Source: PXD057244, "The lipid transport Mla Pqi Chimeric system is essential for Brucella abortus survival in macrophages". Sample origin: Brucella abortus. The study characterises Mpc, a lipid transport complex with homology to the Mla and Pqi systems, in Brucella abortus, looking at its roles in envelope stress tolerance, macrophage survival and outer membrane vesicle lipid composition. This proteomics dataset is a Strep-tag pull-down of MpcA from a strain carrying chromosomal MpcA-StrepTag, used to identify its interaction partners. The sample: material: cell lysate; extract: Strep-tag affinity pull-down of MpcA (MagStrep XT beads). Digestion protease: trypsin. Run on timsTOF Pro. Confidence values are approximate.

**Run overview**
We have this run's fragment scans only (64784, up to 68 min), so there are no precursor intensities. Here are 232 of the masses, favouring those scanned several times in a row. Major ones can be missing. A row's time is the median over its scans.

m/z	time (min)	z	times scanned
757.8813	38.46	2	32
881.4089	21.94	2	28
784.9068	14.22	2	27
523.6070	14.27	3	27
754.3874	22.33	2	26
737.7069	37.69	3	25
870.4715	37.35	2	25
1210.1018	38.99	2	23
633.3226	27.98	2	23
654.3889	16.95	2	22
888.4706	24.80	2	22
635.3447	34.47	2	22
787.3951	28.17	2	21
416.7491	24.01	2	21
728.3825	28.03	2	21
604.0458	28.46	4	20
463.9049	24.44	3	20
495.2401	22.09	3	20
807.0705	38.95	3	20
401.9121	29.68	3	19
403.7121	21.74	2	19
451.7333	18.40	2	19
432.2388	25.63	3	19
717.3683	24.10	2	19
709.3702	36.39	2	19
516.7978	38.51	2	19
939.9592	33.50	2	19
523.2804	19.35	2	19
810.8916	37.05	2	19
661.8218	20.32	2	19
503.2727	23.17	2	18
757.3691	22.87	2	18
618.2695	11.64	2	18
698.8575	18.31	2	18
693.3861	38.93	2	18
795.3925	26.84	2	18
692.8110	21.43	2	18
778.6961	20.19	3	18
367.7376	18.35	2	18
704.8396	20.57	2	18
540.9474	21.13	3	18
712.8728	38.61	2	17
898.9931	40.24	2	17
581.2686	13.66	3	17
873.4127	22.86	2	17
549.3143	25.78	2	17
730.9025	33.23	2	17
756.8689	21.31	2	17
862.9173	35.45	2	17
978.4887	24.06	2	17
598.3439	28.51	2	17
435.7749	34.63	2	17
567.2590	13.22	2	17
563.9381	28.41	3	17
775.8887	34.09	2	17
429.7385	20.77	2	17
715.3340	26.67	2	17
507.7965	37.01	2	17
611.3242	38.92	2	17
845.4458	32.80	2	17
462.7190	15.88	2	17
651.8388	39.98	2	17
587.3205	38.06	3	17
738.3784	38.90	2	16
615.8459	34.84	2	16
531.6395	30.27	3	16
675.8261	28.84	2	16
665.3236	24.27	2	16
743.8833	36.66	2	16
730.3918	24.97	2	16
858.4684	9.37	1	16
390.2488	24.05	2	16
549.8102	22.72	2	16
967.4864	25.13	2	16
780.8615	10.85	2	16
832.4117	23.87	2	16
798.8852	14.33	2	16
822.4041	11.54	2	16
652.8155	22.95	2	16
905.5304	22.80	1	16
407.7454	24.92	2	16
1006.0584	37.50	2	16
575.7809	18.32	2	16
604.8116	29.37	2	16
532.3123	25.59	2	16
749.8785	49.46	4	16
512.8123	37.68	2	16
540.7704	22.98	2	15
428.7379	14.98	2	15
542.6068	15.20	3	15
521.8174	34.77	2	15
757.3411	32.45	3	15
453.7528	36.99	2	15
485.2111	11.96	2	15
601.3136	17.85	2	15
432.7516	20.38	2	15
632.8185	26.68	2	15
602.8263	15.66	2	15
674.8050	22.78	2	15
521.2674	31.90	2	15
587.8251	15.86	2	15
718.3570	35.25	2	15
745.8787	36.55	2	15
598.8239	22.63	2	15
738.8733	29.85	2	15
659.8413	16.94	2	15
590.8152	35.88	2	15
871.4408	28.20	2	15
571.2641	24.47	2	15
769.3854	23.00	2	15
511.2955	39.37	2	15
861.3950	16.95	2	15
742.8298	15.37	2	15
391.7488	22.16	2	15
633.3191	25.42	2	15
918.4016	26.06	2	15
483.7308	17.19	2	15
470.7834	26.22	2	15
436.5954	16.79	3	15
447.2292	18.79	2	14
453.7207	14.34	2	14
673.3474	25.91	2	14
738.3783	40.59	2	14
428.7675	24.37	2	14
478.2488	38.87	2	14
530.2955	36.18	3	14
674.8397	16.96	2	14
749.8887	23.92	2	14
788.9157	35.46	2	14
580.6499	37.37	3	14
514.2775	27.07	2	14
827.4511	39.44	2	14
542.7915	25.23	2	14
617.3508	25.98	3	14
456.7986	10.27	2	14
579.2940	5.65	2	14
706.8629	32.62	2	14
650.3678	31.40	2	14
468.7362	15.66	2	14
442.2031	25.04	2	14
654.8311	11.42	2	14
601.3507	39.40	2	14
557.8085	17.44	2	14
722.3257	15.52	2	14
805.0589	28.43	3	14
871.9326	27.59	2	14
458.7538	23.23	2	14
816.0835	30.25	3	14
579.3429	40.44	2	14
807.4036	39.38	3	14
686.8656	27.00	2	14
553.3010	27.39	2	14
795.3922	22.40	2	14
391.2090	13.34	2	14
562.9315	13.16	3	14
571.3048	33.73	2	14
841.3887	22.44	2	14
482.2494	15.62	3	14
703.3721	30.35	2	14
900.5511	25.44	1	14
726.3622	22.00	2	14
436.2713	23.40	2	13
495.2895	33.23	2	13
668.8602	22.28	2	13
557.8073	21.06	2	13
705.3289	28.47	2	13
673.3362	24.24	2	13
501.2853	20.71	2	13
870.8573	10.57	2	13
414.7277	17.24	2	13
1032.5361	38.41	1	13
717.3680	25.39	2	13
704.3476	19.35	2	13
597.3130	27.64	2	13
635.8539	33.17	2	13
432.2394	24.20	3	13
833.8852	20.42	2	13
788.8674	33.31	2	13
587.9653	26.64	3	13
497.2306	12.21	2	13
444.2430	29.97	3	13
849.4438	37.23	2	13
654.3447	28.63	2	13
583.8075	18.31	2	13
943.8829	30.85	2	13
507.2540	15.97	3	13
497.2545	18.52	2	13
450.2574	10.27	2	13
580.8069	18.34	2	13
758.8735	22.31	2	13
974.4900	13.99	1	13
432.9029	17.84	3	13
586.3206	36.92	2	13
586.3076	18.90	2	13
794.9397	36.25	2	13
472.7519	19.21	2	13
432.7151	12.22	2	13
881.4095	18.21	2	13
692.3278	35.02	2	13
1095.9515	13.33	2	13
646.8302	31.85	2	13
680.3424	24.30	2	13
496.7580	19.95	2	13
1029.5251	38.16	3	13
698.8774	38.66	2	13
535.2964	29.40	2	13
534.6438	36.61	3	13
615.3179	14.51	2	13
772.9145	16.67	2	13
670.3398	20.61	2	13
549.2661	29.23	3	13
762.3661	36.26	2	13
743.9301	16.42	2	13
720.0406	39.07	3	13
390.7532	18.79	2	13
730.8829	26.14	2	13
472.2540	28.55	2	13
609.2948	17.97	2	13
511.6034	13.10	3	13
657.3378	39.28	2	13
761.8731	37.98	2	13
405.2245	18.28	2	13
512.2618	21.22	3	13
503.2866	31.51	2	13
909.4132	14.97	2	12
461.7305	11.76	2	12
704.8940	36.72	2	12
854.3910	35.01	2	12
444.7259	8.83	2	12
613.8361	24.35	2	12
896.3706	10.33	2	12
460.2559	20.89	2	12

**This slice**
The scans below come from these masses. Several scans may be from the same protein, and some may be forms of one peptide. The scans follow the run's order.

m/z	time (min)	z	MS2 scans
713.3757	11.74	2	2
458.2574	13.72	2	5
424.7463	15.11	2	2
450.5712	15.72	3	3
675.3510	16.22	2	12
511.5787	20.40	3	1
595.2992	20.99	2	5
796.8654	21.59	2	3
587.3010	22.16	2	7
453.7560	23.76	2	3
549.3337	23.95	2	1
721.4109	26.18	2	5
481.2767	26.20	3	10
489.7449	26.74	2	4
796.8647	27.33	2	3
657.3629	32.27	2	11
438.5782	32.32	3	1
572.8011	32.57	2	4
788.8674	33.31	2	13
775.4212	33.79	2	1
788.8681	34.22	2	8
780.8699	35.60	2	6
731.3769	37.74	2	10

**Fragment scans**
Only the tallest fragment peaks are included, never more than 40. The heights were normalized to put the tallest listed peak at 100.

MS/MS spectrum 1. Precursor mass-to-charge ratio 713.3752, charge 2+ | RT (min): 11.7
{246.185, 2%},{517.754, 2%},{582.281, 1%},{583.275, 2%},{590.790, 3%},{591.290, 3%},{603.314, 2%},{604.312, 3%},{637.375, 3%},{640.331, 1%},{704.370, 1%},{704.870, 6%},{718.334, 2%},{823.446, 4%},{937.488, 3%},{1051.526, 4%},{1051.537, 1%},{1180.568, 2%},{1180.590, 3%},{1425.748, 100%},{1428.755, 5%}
Fragment matches:
m/z 246.185: y2
m/z 517.754: b10-NH3(2+)
m/z 582.281: b11-NH3(2+)
m/z 590.790: b11(2+)
m/z 591.290: b11(2+) 13C
m/z 603.314: y5
m/z 637.375: b6
m/z 640.331: b12(2+)
m/z 704.370: precursor-H2O(2+)
m/z 704.870: precursor-NH3(2+)
m/z 718.334: y6
m/z 823.446: b8
m/z 937.488: b9
m/z 1051.526: b10
m/z 1180.568: b11
m/z 1425.748: precursor
Top hit: RPVNAVADNNEVK (99%)

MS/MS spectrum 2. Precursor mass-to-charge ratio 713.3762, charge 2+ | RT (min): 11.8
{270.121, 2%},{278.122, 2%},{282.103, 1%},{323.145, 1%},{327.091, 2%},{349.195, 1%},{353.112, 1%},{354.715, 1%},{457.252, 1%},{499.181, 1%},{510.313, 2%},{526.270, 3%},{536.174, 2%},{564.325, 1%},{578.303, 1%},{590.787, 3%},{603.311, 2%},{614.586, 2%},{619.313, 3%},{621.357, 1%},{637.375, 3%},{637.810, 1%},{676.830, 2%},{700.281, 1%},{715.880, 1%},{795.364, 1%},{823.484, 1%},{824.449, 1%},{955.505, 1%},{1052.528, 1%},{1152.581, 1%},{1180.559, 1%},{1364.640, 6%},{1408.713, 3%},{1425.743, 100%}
The same precursor as scan 1 and at about the same time. Recurring here: scan 1's b6, b11, b11(2+) and y5.
Fragment matches:
m/z 354.715: b7(2+)
m/z 526.270: b10(2+)
m/z 590.787: b11(2+)
m/z 603.311: y5
m/z 637.375: b6
m/z 1152.581: a11
m/z 1180.559: b11
m/z 1425.743: precursor
Top hit: RPVNAVADNNEVK (90%)

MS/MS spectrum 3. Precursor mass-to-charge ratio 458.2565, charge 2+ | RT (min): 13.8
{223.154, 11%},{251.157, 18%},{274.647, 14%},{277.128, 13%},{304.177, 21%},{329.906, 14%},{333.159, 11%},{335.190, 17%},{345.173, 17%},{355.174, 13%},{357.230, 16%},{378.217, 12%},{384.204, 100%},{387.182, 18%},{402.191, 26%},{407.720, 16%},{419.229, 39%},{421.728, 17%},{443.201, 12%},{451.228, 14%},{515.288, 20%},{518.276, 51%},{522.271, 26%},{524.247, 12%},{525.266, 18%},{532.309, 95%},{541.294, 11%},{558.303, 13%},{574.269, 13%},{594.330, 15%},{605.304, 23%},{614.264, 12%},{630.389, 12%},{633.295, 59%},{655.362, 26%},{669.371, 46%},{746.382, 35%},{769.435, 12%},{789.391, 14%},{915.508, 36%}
Fragment matches:
m/z 335.190: y6(2+)
m/z 384.204: b3
m/z 419.229: y4
m/z 515.288: y5-NH3
m/z 532.309: y5
m/z 655.362: b6
m/z 669.371: y6
m/z 915.508: precursor
Top hit: FVHLASNK (99%)

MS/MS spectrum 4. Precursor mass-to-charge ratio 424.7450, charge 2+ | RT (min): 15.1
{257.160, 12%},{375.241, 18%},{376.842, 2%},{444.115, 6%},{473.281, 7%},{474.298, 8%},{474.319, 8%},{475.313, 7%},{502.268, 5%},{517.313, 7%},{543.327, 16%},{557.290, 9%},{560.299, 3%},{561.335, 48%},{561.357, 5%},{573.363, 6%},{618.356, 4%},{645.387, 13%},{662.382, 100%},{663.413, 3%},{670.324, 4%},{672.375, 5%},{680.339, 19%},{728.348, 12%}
Fragment matches:
m/z 257.160: y2-NH3
m/z 375.241: y3
m/z 474.298: y4
m/z 543.327: y5-H2O
m/z 557.290: b6-H2O
m/z 561.335: y5
m/z 662.382: y6
Top hit: SVTSVTVR (99%)

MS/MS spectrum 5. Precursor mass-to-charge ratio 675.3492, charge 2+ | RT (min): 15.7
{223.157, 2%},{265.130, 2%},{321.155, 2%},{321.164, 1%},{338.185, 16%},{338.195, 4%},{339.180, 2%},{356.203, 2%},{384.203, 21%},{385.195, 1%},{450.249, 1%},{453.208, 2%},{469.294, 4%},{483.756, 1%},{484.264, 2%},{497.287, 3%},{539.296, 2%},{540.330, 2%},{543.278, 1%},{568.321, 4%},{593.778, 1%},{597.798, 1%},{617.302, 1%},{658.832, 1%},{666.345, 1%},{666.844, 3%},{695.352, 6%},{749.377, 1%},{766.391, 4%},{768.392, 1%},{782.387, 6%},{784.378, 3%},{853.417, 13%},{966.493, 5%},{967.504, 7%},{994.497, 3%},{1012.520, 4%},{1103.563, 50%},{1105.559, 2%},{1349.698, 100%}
Compared with scan 3, this peptide measures about 434.19 Da heavier. Shared peaks include that scan's b3. Shifted by that mass: that scan's y4 to 853.417 (y7 here), y5 to 966.493 (y8 here), y6 to 1103.563 (y9 here).
Fragment matches:
m/z 321.155: y2-NH3
m/z 338.185: y2
m/z 356.203: a3
m/z 384.203: b3
m/z 453.208: y3
m/z 469.294: a4
m/z 483.756: y8(2+)
m/z 497.287: b4
m/z 540.330: a5
m/z 543.278: y9-H2O(2+)
m/z 568.321: b5
m/z 666.345: precursor-H2O(2+)
m/z 666.844: precursor-NH3(2+)
m/z 695.352: y5
m/z 782.387: y6
m/z 853.417: y7
m/z 966.493: y8
m/z 994.497: b9-H2O
m/z 1012.520: b9
m/z 1103.563: y9
m/z 1349.698: precursor
Top hit: FVHLASNKDYR (99%)

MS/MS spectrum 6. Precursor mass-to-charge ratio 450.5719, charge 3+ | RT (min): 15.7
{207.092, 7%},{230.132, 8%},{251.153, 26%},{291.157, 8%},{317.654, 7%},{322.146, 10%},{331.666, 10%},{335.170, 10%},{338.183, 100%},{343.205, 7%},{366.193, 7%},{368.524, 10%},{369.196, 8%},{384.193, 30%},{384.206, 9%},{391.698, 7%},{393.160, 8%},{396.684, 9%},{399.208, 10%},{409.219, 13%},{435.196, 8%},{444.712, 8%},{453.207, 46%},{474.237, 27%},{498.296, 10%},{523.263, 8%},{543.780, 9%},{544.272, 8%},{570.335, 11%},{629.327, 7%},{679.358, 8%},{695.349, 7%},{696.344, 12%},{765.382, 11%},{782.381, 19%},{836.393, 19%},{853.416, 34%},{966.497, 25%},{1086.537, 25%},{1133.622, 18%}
The same neutral mass as scan 5, in a different charge state and at about the same time. The peaks in common include scan 5's b3, y2, y3, y5, y6, y7 and y8.
Fragment matches:
m/z 251.153: internal HL
m/z 291.157: y4(2+)
m/z 338.183: y2
m/z 366.193: b3-H2O
m/z 368.524: y9(3+)
m/z 384.206: b3
m/z 391.698: y6(2+)
m/z 409.219: internal HLAS
m/z 435.196: y3-H2O
m/z 453.207: y3
m/z 543.780: y9-NH3(2+)
m/z 695.349: y5
m/z 782.381: y6
m/z 836.393: y7-NH3
m/z 853.416: y7
m/z 966.497: y8
m/z 1086.537: y9-NH3
Top hit: FVHLASNKDYR (99%)

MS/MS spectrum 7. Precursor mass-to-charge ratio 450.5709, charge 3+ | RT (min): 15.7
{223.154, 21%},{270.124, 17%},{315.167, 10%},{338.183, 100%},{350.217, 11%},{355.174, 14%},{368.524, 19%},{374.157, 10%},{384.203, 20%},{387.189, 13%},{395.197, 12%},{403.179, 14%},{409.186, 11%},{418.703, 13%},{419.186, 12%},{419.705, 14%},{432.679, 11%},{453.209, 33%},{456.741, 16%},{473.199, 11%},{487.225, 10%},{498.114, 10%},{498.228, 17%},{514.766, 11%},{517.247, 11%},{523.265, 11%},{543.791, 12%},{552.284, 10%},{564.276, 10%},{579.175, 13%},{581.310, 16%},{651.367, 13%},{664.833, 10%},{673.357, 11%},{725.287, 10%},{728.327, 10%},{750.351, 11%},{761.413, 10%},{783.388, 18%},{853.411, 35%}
Same precursor as scan 6 and at about the same time. Shared peaks include scan 6's b3, y2, y3, y7 and y9(3+).
Fragment matches:
m/z 338.183: y2
m/z 350.217: internal VHL
m/z 368.524: y9(3+)
m/z 384.203: b3
m/z 418.703: y7-NH3(2+)
m/z 453.209: y3
m/z 552.284: y9(2+)
m/z 564.276: y4-NH3
m/z 581.310: y4
m/z 853.411: y7
Top hit: FVHLASNKDYR (99%)

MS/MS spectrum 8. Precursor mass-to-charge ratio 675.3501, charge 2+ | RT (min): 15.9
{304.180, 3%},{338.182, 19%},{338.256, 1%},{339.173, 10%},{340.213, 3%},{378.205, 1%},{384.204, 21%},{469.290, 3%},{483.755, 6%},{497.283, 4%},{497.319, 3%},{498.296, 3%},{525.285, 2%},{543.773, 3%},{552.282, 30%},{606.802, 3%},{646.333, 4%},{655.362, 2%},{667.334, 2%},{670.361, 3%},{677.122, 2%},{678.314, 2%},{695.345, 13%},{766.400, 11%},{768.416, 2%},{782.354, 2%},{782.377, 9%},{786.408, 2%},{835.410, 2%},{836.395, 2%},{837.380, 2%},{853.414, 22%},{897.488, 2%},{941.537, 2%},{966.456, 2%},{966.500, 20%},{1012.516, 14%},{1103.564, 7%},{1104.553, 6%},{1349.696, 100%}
Same precursor as scan 5 and at about the same time. Recurring here: scan 5's b9, y2, y5, y6, y7, y8, y8(2+) and y9.
Fragment matches:
m/z 338.182: y2
m/z 339.173: y5-H2O(2+)
m/z 384.204: b3
m/z 469.290: a4
m/z 483.755: y8(2+)
m/z 497.283: b4
m/z 543.773: y9-NH3(2+)
m/z 552.282: y9(2+)
m/z 655.362: b6
m/z 678.314: y5-NH3
m/z 695.345: y5
m/z 782.377: y6
m/z 835.410: y7-H2O
m/z 836.395: y7-NH3
m/z 853.414: y7
m/z 897.488: b8
m/z 966.500: y8
m/z 1012.516: b9
m/z 1103.564: y9
m/z 1349.696: precursor
Top hit: FVHLASNKDYR (99%)

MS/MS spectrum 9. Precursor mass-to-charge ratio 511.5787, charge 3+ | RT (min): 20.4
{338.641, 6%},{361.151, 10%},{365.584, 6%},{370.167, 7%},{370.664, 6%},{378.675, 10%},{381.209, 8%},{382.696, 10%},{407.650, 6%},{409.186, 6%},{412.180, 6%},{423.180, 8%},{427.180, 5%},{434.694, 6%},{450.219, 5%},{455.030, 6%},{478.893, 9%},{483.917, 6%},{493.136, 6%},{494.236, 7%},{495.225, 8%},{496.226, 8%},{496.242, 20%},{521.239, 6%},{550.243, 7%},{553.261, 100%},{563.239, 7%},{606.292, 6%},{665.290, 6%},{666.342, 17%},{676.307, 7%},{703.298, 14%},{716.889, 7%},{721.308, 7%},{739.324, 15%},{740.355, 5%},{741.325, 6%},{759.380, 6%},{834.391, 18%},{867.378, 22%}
Fragment matches: nothing assigned
Top hit: unknown

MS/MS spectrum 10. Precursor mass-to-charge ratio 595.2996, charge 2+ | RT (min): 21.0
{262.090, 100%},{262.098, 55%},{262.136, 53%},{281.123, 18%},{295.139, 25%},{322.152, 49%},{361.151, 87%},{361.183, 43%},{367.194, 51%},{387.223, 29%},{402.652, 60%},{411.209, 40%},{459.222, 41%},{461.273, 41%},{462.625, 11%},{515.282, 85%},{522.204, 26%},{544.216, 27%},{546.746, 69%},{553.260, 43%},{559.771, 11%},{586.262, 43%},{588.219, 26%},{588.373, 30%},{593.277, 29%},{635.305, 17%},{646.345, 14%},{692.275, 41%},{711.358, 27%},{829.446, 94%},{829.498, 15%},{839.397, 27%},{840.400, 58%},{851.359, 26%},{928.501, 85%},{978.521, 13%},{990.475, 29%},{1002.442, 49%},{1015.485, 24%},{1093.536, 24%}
Fragment matches:
m/z 262.090: b2
m/z 262.136: y2
m/z 361.151: b3
m/z 515.282: y5
m/z 829.446: y8
m/z 928.501: y9
Top hit: M[Oxidation]NVISNPGVDK (90%)

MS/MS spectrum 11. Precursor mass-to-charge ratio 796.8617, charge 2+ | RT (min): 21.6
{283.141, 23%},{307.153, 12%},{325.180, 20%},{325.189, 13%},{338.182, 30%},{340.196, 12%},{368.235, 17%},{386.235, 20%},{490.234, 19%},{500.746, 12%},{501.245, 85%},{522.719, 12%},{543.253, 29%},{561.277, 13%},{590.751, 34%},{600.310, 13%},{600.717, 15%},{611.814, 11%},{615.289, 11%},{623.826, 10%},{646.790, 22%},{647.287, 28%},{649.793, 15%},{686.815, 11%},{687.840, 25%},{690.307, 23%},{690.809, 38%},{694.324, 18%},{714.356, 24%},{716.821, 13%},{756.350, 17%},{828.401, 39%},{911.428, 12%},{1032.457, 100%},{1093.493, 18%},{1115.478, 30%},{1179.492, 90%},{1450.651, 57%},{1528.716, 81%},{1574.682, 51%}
Fragment matches:
m/z 283.141: b4-H2O
m/z 338.182: y2
m/z 501.245: y3
m/z 600.310: y4
m/z 646.790: y10(2+)
m/z 647.287: y10(2+) 13C
m/z 690.307: y11(2+)
m/z 690.809: y11(2+) 13C
m/z 714.356: y5
m/z 716.821: y12-H2O(2+)
m/z 828.401: y6
m/z 1032.457: y8
m/z 1179.492: y9
m/z 1450.651: y12
Top hit: AAASIM[Oxidation]GM[Oxidation]NNVYYR (99%)

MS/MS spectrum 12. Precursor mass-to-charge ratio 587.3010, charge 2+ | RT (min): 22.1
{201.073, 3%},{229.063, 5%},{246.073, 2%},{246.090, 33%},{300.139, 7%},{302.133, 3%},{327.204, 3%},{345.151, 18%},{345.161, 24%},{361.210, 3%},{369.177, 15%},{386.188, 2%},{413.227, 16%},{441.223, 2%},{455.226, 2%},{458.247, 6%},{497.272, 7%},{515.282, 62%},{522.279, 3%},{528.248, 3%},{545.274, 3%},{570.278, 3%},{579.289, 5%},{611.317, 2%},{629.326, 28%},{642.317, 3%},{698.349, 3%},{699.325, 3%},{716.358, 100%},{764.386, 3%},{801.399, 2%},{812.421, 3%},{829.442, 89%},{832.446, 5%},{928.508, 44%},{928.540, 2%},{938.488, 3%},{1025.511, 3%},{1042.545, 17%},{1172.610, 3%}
Relative to scan 10, this peptide measures about 16.00 Da lighter. Shared peaks include scan 10's y5, y8 and y9. Moved by the same mass: that scan's b2 to 246.090, b3 to 345.161.
Fragment matches:
m/z 229.063: b2-NH3
m/z 246.090: b2
m/z 327.204: internal NVI
m/z 345.161: b3
m/z 361.210: y3
m/z 369.177: internal PGVD
m/z 441.223: b4-NH3
m/z 458.247: b4
m/z 497.272: y5-H2O
m/z 515.282: y5
m/z 528.248: b5-NH3
m/z 545.274: b5
m/z 611.317: y6-H2O
m/z 629.326: y6
m/z 698.349: y7-H2O
m/z 699.325: y7-NH3
m/z 716.358: y7
m/z 812.421: y8-NH3
m/z 829.442: y8
m/z 928.508: y9
m/z 1042.545: y10
Top hit: MNVISNPGVDK (99%)

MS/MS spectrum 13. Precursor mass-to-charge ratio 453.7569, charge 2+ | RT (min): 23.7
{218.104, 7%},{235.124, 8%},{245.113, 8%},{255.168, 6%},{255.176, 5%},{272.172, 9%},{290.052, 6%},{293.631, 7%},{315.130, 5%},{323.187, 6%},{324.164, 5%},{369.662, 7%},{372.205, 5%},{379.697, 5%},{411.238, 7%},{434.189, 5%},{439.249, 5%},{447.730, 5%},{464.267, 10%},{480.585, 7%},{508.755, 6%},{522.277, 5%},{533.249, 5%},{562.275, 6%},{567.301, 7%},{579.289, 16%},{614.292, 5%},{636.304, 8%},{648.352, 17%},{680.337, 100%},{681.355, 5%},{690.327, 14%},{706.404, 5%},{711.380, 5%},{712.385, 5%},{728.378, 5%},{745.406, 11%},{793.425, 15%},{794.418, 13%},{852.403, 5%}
Fragment matches:
m/z 439.249: b4-H2O
m/z 579.289: y4
m/z 680.337: y5
m/z 793.425: y6
Top hit: ILTEQFR (95%)

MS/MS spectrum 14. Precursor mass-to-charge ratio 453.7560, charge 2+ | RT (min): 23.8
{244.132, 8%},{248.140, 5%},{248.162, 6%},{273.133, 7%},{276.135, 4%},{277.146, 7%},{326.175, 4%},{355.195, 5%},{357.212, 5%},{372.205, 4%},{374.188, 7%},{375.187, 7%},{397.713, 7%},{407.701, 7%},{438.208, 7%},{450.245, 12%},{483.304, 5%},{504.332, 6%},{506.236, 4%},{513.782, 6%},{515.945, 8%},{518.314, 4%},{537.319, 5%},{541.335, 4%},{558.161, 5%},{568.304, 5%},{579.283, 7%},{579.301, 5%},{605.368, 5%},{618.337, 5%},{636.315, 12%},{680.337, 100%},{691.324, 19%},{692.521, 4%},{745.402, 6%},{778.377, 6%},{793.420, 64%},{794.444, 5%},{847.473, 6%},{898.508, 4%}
The same precursor as scan 13 and at about the same time. Shared peaks include that scan's y4, y5 and y6.
Fragment matches:
m/z 248.140: internal QF-CO
m/z 276.135: internal QF
m/z 450.245: y3
m/z 568.304: b5-NH3
m/z 579.283: y4
m/z 680.337: y5
m/z 793.420: y6
Top hit: ILTEQFR (98%)

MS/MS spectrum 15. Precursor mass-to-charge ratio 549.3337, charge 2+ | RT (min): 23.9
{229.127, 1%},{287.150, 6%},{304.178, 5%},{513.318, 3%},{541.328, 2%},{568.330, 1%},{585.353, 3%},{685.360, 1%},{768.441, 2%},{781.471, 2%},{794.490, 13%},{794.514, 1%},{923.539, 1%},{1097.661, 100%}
Fragment matches:
m/z 229.127: y2-NH3
m/z 287.150: b2-NH3
m/z 304.178: b2
m/z 513.318: y5
m/z 568.330: b5-NH3
m/z 585.353: b5
m/z 781.471: b7
m/z 794.490: y8
m/z 923.539: b9
m/z 1097.661: precursor
Top hit: FRPLAPVAAR (90%)

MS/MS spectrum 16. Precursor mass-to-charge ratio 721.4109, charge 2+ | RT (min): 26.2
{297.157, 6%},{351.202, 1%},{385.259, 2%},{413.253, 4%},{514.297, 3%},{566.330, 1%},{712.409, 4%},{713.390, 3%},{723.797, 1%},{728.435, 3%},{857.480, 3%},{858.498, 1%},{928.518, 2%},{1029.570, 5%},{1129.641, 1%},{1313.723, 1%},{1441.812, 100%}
Fragment matches:
m/z 297.157: b3-NH3
m/z 413.253: b4
m/z 514.297: b5
m/z 712.409: precursor-H2O(2+)
m/z 728.435: y7
m/z 857.480: y8
m/z 928.518: y9
m/z 1029.570: y10
m/z 1313.723: y13
m/z 1441.812: precursor
Top hit: KANVTAEAIQAAVR (90%)

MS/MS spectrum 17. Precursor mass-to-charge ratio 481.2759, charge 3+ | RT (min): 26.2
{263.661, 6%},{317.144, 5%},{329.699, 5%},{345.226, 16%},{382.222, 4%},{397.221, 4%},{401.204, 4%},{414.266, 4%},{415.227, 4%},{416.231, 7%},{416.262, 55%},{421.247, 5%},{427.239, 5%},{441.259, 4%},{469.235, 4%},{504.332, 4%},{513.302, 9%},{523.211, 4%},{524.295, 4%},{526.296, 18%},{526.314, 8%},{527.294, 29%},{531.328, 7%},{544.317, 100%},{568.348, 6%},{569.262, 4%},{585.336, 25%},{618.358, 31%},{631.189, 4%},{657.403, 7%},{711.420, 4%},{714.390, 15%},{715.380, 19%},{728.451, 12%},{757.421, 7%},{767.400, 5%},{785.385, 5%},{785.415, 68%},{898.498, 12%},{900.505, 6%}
Fragment matches:
m/z 345.226: y3
m/z 401.204: internal VTAE
m/z 416.262: y4
m/z 527.294: y5-NH3
m/z 544.317: y5
m/z 585.336: b6
m/z 657.403: y6
m/z 711.420: y7-NH3
m/z 714.390: b7
m/z 728.451: y7
m/z 757.421: a8
m/z 767.400: b8-H2O
m/z 785.415: b8
m/z 898.498: b9
Top hit: KANVTAEAIQAAVR (90%)

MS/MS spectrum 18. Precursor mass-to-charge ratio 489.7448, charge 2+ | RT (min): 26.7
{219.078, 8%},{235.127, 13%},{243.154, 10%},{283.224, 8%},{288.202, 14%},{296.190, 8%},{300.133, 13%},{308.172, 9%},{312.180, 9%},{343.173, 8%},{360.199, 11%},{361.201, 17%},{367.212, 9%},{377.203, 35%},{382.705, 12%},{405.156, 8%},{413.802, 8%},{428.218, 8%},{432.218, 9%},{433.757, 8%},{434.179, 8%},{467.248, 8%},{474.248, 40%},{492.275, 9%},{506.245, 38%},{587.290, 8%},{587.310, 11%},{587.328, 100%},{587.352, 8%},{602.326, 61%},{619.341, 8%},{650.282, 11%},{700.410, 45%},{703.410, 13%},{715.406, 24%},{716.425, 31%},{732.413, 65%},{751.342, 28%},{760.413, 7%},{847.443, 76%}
Fragment matches:
m/z 219.078: a2
m/z 377.203: y3
m/z 506.245: y4
m/z 732.413: y6
m/z 847.443: y7
Top hit: MDLLETEK (99%)

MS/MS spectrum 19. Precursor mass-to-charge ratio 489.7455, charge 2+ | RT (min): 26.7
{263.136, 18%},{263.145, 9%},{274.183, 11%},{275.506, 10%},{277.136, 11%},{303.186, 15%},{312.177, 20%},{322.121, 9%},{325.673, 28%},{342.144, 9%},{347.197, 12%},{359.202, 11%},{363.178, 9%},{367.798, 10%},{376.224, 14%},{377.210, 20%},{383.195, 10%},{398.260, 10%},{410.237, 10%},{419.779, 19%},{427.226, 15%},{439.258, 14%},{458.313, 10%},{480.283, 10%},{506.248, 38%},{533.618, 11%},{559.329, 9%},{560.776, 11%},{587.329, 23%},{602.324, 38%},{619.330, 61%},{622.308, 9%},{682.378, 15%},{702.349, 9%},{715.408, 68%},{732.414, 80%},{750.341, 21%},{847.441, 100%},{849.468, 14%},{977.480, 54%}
The same precursor as scan 18 and at about the same time. The peaks in common include that scan's y4, y6 and y7.
Fragment matches:
m/z 506.248: y4
m/z 619.330: y5
m/z 732.414: y6
m/z 847.441: y7
Top hit: MDLLETEK (99%)

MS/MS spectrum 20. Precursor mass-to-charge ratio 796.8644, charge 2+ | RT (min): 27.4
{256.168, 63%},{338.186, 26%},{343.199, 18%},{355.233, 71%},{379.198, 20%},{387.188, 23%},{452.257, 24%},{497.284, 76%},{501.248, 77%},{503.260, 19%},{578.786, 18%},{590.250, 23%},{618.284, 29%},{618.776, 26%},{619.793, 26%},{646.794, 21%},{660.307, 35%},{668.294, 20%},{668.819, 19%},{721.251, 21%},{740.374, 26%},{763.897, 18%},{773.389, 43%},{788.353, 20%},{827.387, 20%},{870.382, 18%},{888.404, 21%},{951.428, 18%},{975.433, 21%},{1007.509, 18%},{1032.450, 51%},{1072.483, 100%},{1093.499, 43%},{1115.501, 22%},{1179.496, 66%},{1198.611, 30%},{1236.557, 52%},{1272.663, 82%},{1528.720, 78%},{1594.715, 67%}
Same precursor as scan 11, but 6 min later. Recurring here: that scan's y2, y3, y8, y9 and y10(2+).
Fragment matches:
m/z 338.186: y2
m/z 343.199: internal AASI
m/z 501.248: y3
m/z 590.250: y9(2+)
m/z 618.284: b7
m/z 646.794: y10(2+)
m/z 788.353: precursor-NH3(2+)
m/z 975.433: y7
m/z 1032.450: y8
m/z 1115.501: y9-CH4SO
m/z 1179.496: y9
Top hit: AAASIM[Oxidation]GM[Oxidation]NNVYYR (90%)
Probably co-isolated: AALVYGQM[Oxidation]NEPPGAR (2+), giving b3 256.168, b4 355.233, y5 497.284, y7 740.374, y10 1072.483, b10 1093.499

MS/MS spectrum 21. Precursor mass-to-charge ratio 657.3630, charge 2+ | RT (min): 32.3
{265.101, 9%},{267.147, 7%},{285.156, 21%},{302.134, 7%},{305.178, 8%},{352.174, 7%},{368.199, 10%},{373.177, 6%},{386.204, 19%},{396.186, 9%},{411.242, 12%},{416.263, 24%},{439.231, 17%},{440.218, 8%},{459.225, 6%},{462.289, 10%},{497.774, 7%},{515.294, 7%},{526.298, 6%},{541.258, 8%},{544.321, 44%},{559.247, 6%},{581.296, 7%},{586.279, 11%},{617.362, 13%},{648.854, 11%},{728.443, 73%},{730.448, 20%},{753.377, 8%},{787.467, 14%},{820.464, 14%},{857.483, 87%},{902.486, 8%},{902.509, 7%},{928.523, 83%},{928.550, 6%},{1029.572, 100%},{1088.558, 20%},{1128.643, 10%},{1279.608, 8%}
Against scan 17, the neutral mass is about 128.09 Da lighter. Shared peaks include scan 17's y4, y5 and y7.
Fragment matches:
m/z 267.147: b3-H2O
m/z 285.156: b3
m/z 302.134: internal TAE
m/z 386.204: b4
m/z 416.263: y4
m/z 439.231: b5-H2O
m/z 440.218: b5-NH3
m/z 515.294: y10(2+)
m/z 544.321: y5
m/z 586.279: b6
m/z 648.854: precursor-NH3(2+)
m/z 728.443: y7
m/z 753.377: b8-NH3
m/z 857.483: y8
m/z 928.523: y9
m/z 1029.572: y10
m/z 1128.643: y11
Top hit: ANVTAEAIQAAVR (99%)

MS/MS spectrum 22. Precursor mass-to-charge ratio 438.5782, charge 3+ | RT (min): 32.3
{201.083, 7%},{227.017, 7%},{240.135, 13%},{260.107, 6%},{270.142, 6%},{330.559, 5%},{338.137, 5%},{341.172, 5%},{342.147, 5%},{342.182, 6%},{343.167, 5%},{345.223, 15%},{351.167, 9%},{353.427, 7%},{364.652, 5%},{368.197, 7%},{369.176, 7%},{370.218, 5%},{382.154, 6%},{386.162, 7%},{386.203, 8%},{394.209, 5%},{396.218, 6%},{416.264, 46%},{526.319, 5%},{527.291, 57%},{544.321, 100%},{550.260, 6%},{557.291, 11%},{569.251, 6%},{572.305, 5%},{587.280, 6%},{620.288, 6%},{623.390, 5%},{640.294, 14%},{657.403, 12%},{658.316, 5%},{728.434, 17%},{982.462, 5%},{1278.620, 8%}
The same neutral mass as scan 21, in a different charge state and at about the same time. The peaks in common include scan 21's b4, y4, y5 and y7.
Fragment matches:
m/z 345.223: y3
m/z 368.197: b4-H2O
m/z 369.176: b4-NH3
m/z 386.203: b4
m/z 416.264: y4
m/z 527.291: y5-NH3
m/z 544.321: y5
m/z 569.251: b6-NH3
m/z 640.294: b7-NH3
m/z 657.403: y6
m/z 728.434: y7
Top hit: ANVTAEAIQAAVR (98%)

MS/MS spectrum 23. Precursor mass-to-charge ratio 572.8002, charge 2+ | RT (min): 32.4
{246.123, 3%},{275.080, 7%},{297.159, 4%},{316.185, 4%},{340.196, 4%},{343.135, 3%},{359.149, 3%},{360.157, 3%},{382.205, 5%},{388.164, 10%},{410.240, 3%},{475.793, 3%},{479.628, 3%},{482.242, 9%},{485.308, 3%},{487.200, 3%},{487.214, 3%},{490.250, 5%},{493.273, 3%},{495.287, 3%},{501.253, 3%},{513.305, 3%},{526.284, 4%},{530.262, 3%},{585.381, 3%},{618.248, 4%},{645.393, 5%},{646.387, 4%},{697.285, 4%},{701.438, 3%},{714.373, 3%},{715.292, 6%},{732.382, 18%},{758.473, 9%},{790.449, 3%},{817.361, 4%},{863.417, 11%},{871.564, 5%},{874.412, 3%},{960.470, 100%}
Fragment matches:
m/z 487.200: internal ELDE
m/z 490.250: y4
m/z 714.373: y6-H2O
m/z 715.292: internal PMELDE
m/z 732.382: y6
m/z 863.417: y7
m/z 960.470: y8
Top hit: LAPMELDEVK (90%)
Probably co-isolated: NC[Carbamidomethyl]LIGAGTLVK (2+), giving b2 275.080, b3 388.164, y7 645.393, y8 758.473, y9 871.564

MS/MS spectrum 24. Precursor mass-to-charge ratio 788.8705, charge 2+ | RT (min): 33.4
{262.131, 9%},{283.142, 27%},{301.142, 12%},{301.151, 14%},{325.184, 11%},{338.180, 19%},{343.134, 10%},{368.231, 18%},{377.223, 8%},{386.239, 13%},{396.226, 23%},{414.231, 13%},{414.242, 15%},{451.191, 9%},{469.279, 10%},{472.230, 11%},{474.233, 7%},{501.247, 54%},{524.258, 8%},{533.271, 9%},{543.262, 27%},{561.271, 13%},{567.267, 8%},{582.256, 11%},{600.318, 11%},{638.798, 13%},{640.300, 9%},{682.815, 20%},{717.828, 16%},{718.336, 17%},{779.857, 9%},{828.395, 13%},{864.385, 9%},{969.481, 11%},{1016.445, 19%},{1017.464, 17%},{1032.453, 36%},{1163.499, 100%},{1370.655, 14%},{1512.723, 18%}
Relative to scan 11, the neutral mass is about 15.98 Da lighter. The peaks in common include scan 11's y2, y3, y4, y6 and y8. Moved by the same mass, divided by the ion's charge: that scan's y9 to 1163.499, y10(2+) to 638.798.
Fragment matches:
m/z 283.142: b4-H2O
m/z 301.151: b4
m/z 338.180: y2
m/z 386.239: a5
m/z 396.226: b5-H2O
m/z 414.231: b5
m/z 501.247: y3
m/z 582.256: y9(2+)
m/z 600.318: y4
m/z 638.798: y10(2+)
m/z 717.828: y12(2+)
m/z 718.336: y12(2+) 13C
m/z 779.857: precursor-H2O(2+)
m/z 828.395: y6
m/z 1032.453: y8
m/z 1163.499: y9
m/z 1370.655: y12-CH4SO
Top hit: AAASIMGM[Oxidation]NNVYYR (90%) / AAASIM[Oxidation]GMNNVYYR (5%)
The fragments leave the site open.

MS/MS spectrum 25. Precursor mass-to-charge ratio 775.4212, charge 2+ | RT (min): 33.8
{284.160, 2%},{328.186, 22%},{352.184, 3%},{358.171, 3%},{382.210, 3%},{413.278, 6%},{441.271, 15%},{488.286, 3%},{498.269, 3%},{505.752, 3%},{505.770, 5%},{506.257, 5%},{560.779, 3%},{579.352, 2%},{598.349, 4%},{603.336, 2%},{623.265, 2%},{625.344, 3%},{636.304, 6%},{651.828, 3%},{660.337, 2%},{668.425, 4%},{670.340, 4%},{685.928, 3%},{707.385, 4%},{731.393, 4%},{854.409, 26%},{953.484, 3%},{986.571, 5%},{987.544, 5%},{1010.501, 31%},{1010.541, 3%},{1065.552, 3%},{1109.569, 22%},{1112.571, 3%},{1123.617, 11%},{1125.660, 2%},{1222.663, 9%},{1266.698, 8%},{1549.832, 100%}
Fragment matches:
m/z 328.186: b3
m/z 358.171: y3-NH3
m/z 413.278: a4
m/z 441.271: b4
m/z 488.286: y4
m/z 505.752: y10(2+)
m/z 579.352: b6-H2O
m/z 625.344: y5
m/z 660.337: y13-H2O(2+)
m/z 854.409: y8
m/z 953.484: y9
m/z 1010.501: y10
m/z 1109.569: y11
m/z 1222.663: y12
m/z 1549.832: precursor
Top hit: LVDIVGVGGDHLAER (99%)

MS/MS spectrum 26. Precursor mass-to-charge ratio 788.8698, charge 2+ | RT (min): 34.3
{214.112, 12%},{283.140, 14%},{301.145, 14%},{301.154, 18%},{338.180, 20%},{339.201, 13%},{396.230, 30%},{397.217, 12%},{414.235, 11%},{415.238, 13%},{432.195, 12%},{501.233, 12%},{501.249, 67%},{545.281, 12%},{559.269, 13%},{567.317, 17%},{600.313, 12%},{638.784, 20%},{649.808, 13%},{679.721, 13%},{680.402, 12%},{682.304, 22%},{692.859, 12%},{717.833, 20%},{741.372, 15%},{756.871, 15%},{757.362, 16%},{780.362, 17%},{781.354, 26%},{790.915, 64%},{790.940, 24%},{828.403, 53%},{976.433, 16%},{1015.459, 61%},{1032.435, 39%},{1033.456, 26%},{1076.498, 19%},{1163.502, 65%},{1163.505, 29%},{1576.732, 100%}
Same precursor as scan 24. The peaks in common include scan 24's b5, y2, y3, y4, y6, y9, y10(2+) and y12(2+).
Fragment matches:
m/z 283.140: b4-H2O
m/z 301.154: b4
m/z 338.180: y2
m/z 396.230: b5-H2O
m/z 414.235: b5
m/z 501.249: y3
m/z 545.281: b6
m/z 600.313: y4
m/z 638.784: y10(2+)
m/z 682.304: y11(2+)
m/z 717.833: y12(2+)
m/z 756.871: precursor-CH4SO(2+)
m/z 780.362: precursor-NH3(2+)
m/z 828.403: y6
m/z 1076.498: b11
m/z 1163.502: y9
m/z 1576.732: precursor
Top hit: AAASIMGM[Oxidation]NNVYYR (90%) / AAASIM[Oxidation]GMNNVYYR (10%)
The fragments leave the site open.

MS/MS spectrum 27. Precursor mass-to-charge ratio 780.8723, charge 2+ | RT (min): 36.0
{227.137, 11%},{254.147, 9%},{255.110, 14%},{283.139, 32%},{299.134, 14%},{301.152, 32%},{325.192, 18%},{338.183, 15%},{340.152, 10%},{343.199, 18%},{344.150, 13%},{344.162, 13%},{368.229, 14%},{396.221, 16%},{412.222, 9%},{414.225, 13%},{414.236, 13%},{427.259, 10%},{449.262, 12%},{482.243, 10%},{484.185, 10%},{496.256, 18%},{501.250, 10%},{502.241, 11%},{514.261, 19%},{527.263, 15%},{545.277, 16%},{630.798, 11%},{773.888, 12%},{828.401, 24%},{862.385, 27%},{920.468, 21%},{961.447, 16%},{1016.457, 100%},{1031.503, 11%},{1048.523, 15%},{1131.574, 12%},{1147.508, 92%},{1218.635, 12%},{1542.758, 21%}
Compared with scan 26, the neutral mass is about 16.00 Da lighter. Shared peaks include scan 26's b4, b5, b6, y2, y3 and y6. Shifted by that mass, divided by the ion's charge: scan 26's y9 to 1147.508, y10(2+) to 630.798.
Fragment matches:
m/z 283.139: b4-H2O
m/z 301.152: b4
m/z 338.183: y2
m/z 343.199: internal AASI
m/z 396.221: b5-H2O
m/z 414.236: b5
m/z 501.250: y3
m/z 527.263: b6-H2O
m/z 545.277: b6
m/z 630.798: y10(2+)
m/z 828.401: y6
m/z 1016.457: y8
m/z 1147.508: y9
Top hit: AAASIMGMNNVYYR (90%)

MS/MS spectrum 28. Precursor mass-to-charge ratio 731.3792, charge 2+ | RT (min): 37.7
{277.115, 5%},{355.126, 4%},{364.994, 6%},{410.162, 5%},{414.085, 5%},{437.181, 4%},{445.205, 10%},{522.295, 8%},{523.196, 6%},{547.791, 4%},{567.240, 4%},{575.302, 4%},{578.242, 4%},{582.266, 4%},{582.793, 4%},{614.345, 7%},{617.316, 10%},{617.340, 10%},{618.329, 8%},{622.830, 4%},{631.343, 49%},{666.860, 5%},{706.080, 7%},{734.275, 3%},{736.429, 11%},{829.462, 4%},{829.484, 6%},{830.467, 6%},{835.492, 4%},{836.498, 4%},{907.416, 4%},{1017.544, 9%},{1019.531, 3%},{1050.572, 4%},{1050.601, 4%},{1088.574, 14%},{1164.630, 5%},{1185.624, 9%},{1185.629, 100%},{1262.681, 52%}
Fragment matches:
m/z 522.295: y4
m/z 622.830: y11-NH3(2+)
m/z 631.343: y11(2+)
m/z 666.860: y12(2+)
m/z 736.429: y6
m/z 835.492: y7
m/z 1050.572: y9
m/z 1164.630: y10
Top hit: EAPNSQVTILFDK (95%)
Probably co-isolated: FEPAGMVIGNDAIK (2+), giving b4 445.205, y10 1017.544, y11 1088.574, y12 1185.629

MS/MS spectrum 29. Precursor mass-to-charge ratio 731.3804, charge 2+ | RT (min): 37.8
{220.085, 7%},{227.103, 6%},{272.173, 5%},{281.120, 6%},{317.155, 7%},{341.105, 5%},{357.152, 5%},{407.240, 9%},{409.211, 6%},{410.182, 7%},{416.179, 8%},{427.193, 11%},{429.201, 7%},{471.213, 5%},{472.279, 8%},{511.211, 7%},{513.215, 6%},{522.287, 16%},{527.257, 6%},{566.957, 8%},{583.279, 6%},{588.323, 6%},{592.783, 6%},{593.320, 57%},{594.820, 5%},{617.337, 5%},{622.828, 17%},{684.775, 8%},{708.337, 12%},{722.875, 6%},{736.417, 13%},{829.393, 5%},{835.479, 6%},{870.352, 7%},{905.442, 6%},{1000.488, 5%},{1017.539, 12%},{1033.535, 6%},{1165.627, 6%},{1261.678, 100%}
The same precursor as scan 28 and at about the same time. The peaks in common include that scan's y4, y6 and y7.
Fragment matches:
m/z 409.211: y3
m/z 522.287: y4
m/z 622.828: y11-NH3(2+)
m/z 708.337: b7-H2O
m/z 722.875: precursor-NH3(2+)
m/z 736.417: y6
m/z 835.479: y7
m/z 1033.535: y9-NH3
m/z 1261.678: y11
Top hit: EAPNSQVTILFDK (90%)

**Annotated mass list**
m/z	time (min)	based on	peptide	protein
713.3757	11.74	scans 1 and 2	RPVNAVADNNEVK	nadK
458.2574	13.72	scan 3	FVHLASNK	ahpD
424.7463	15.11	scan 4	SVTSVTVR	nadK
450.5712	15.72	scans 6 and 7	FVHLASNKDYR	ahpD
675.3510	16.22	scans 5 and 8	FVHLASNKDYR	ahpD
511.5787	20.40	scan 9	no label	-
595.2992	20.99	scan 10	M[Oxidation]NVISNPGVDK	ahpD
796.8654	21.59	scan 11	AAASIM[Oxidation]GM[Oxidation]NNVYYR	ahpD
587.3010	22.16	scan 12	MNVISNPGVDK	ahpD
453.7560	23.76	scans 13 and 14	ILTEQFR	nadK
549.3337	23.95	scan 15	FRPLAPVAAR	Hypothetical membrane protein (Q57CU9)
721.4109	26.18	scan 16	KANVTAEAIQAAVR	ahpD
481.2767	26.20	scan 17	KANVTAEAIQAAVR	ahpD
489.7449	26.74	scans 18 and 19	MDLLETEK	nadK
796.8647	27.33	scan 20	AAASIM[Oxidation]GM[Oxidation]NNVYYR	ahpD
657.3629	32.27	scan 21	ANVTAEAIQAAVR	ahpD
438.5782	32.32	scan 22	ANVTAEAIQAAVR	ahpD
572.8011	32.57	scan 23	LAPMELDEVK	Hypothetical membrane protein (Q57CU9)
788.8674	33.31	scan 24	AAASIMGM[Oxidation]NNVYYR (site uncertain)	ahpD
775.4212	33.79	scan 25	LVDIVGVGGDHLAER	lpxB
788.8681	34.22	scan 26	AAASIMGM[Oxidation]NNVYYR (site uncertain)	ahpD
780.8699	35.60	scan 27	AAASIMGMNNVYYR	ahpD
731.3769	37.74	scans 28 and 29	EAPNSQVTILFDK	nadK

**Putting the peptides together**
- Scans 1, 2, 4, 13, 14, 18, 19, 28 and 29: 5 peptides of NAD kinase (nadK, Q57DH4). These scans cover residues 209-250 and 258-264 of its 265 residues.
- Scans 3, 5, 6, 7, 8, 10, 11, 12, 16, 17, 20, 21, 22, 24, 26 and 27: 6 peptides of Alkyl hydroperoxide reductase AhpD (ahpD, Q578J2). These scans cover residues 73-97, 105-115 and 144-157 of its 175 residues.
- Scans 15 and 23: 2 peptides of Hypothetical membrane protein (BruAb1_1197, Q57CU9). These scans cover residues 9-18 and 32-41 of its 682 residues.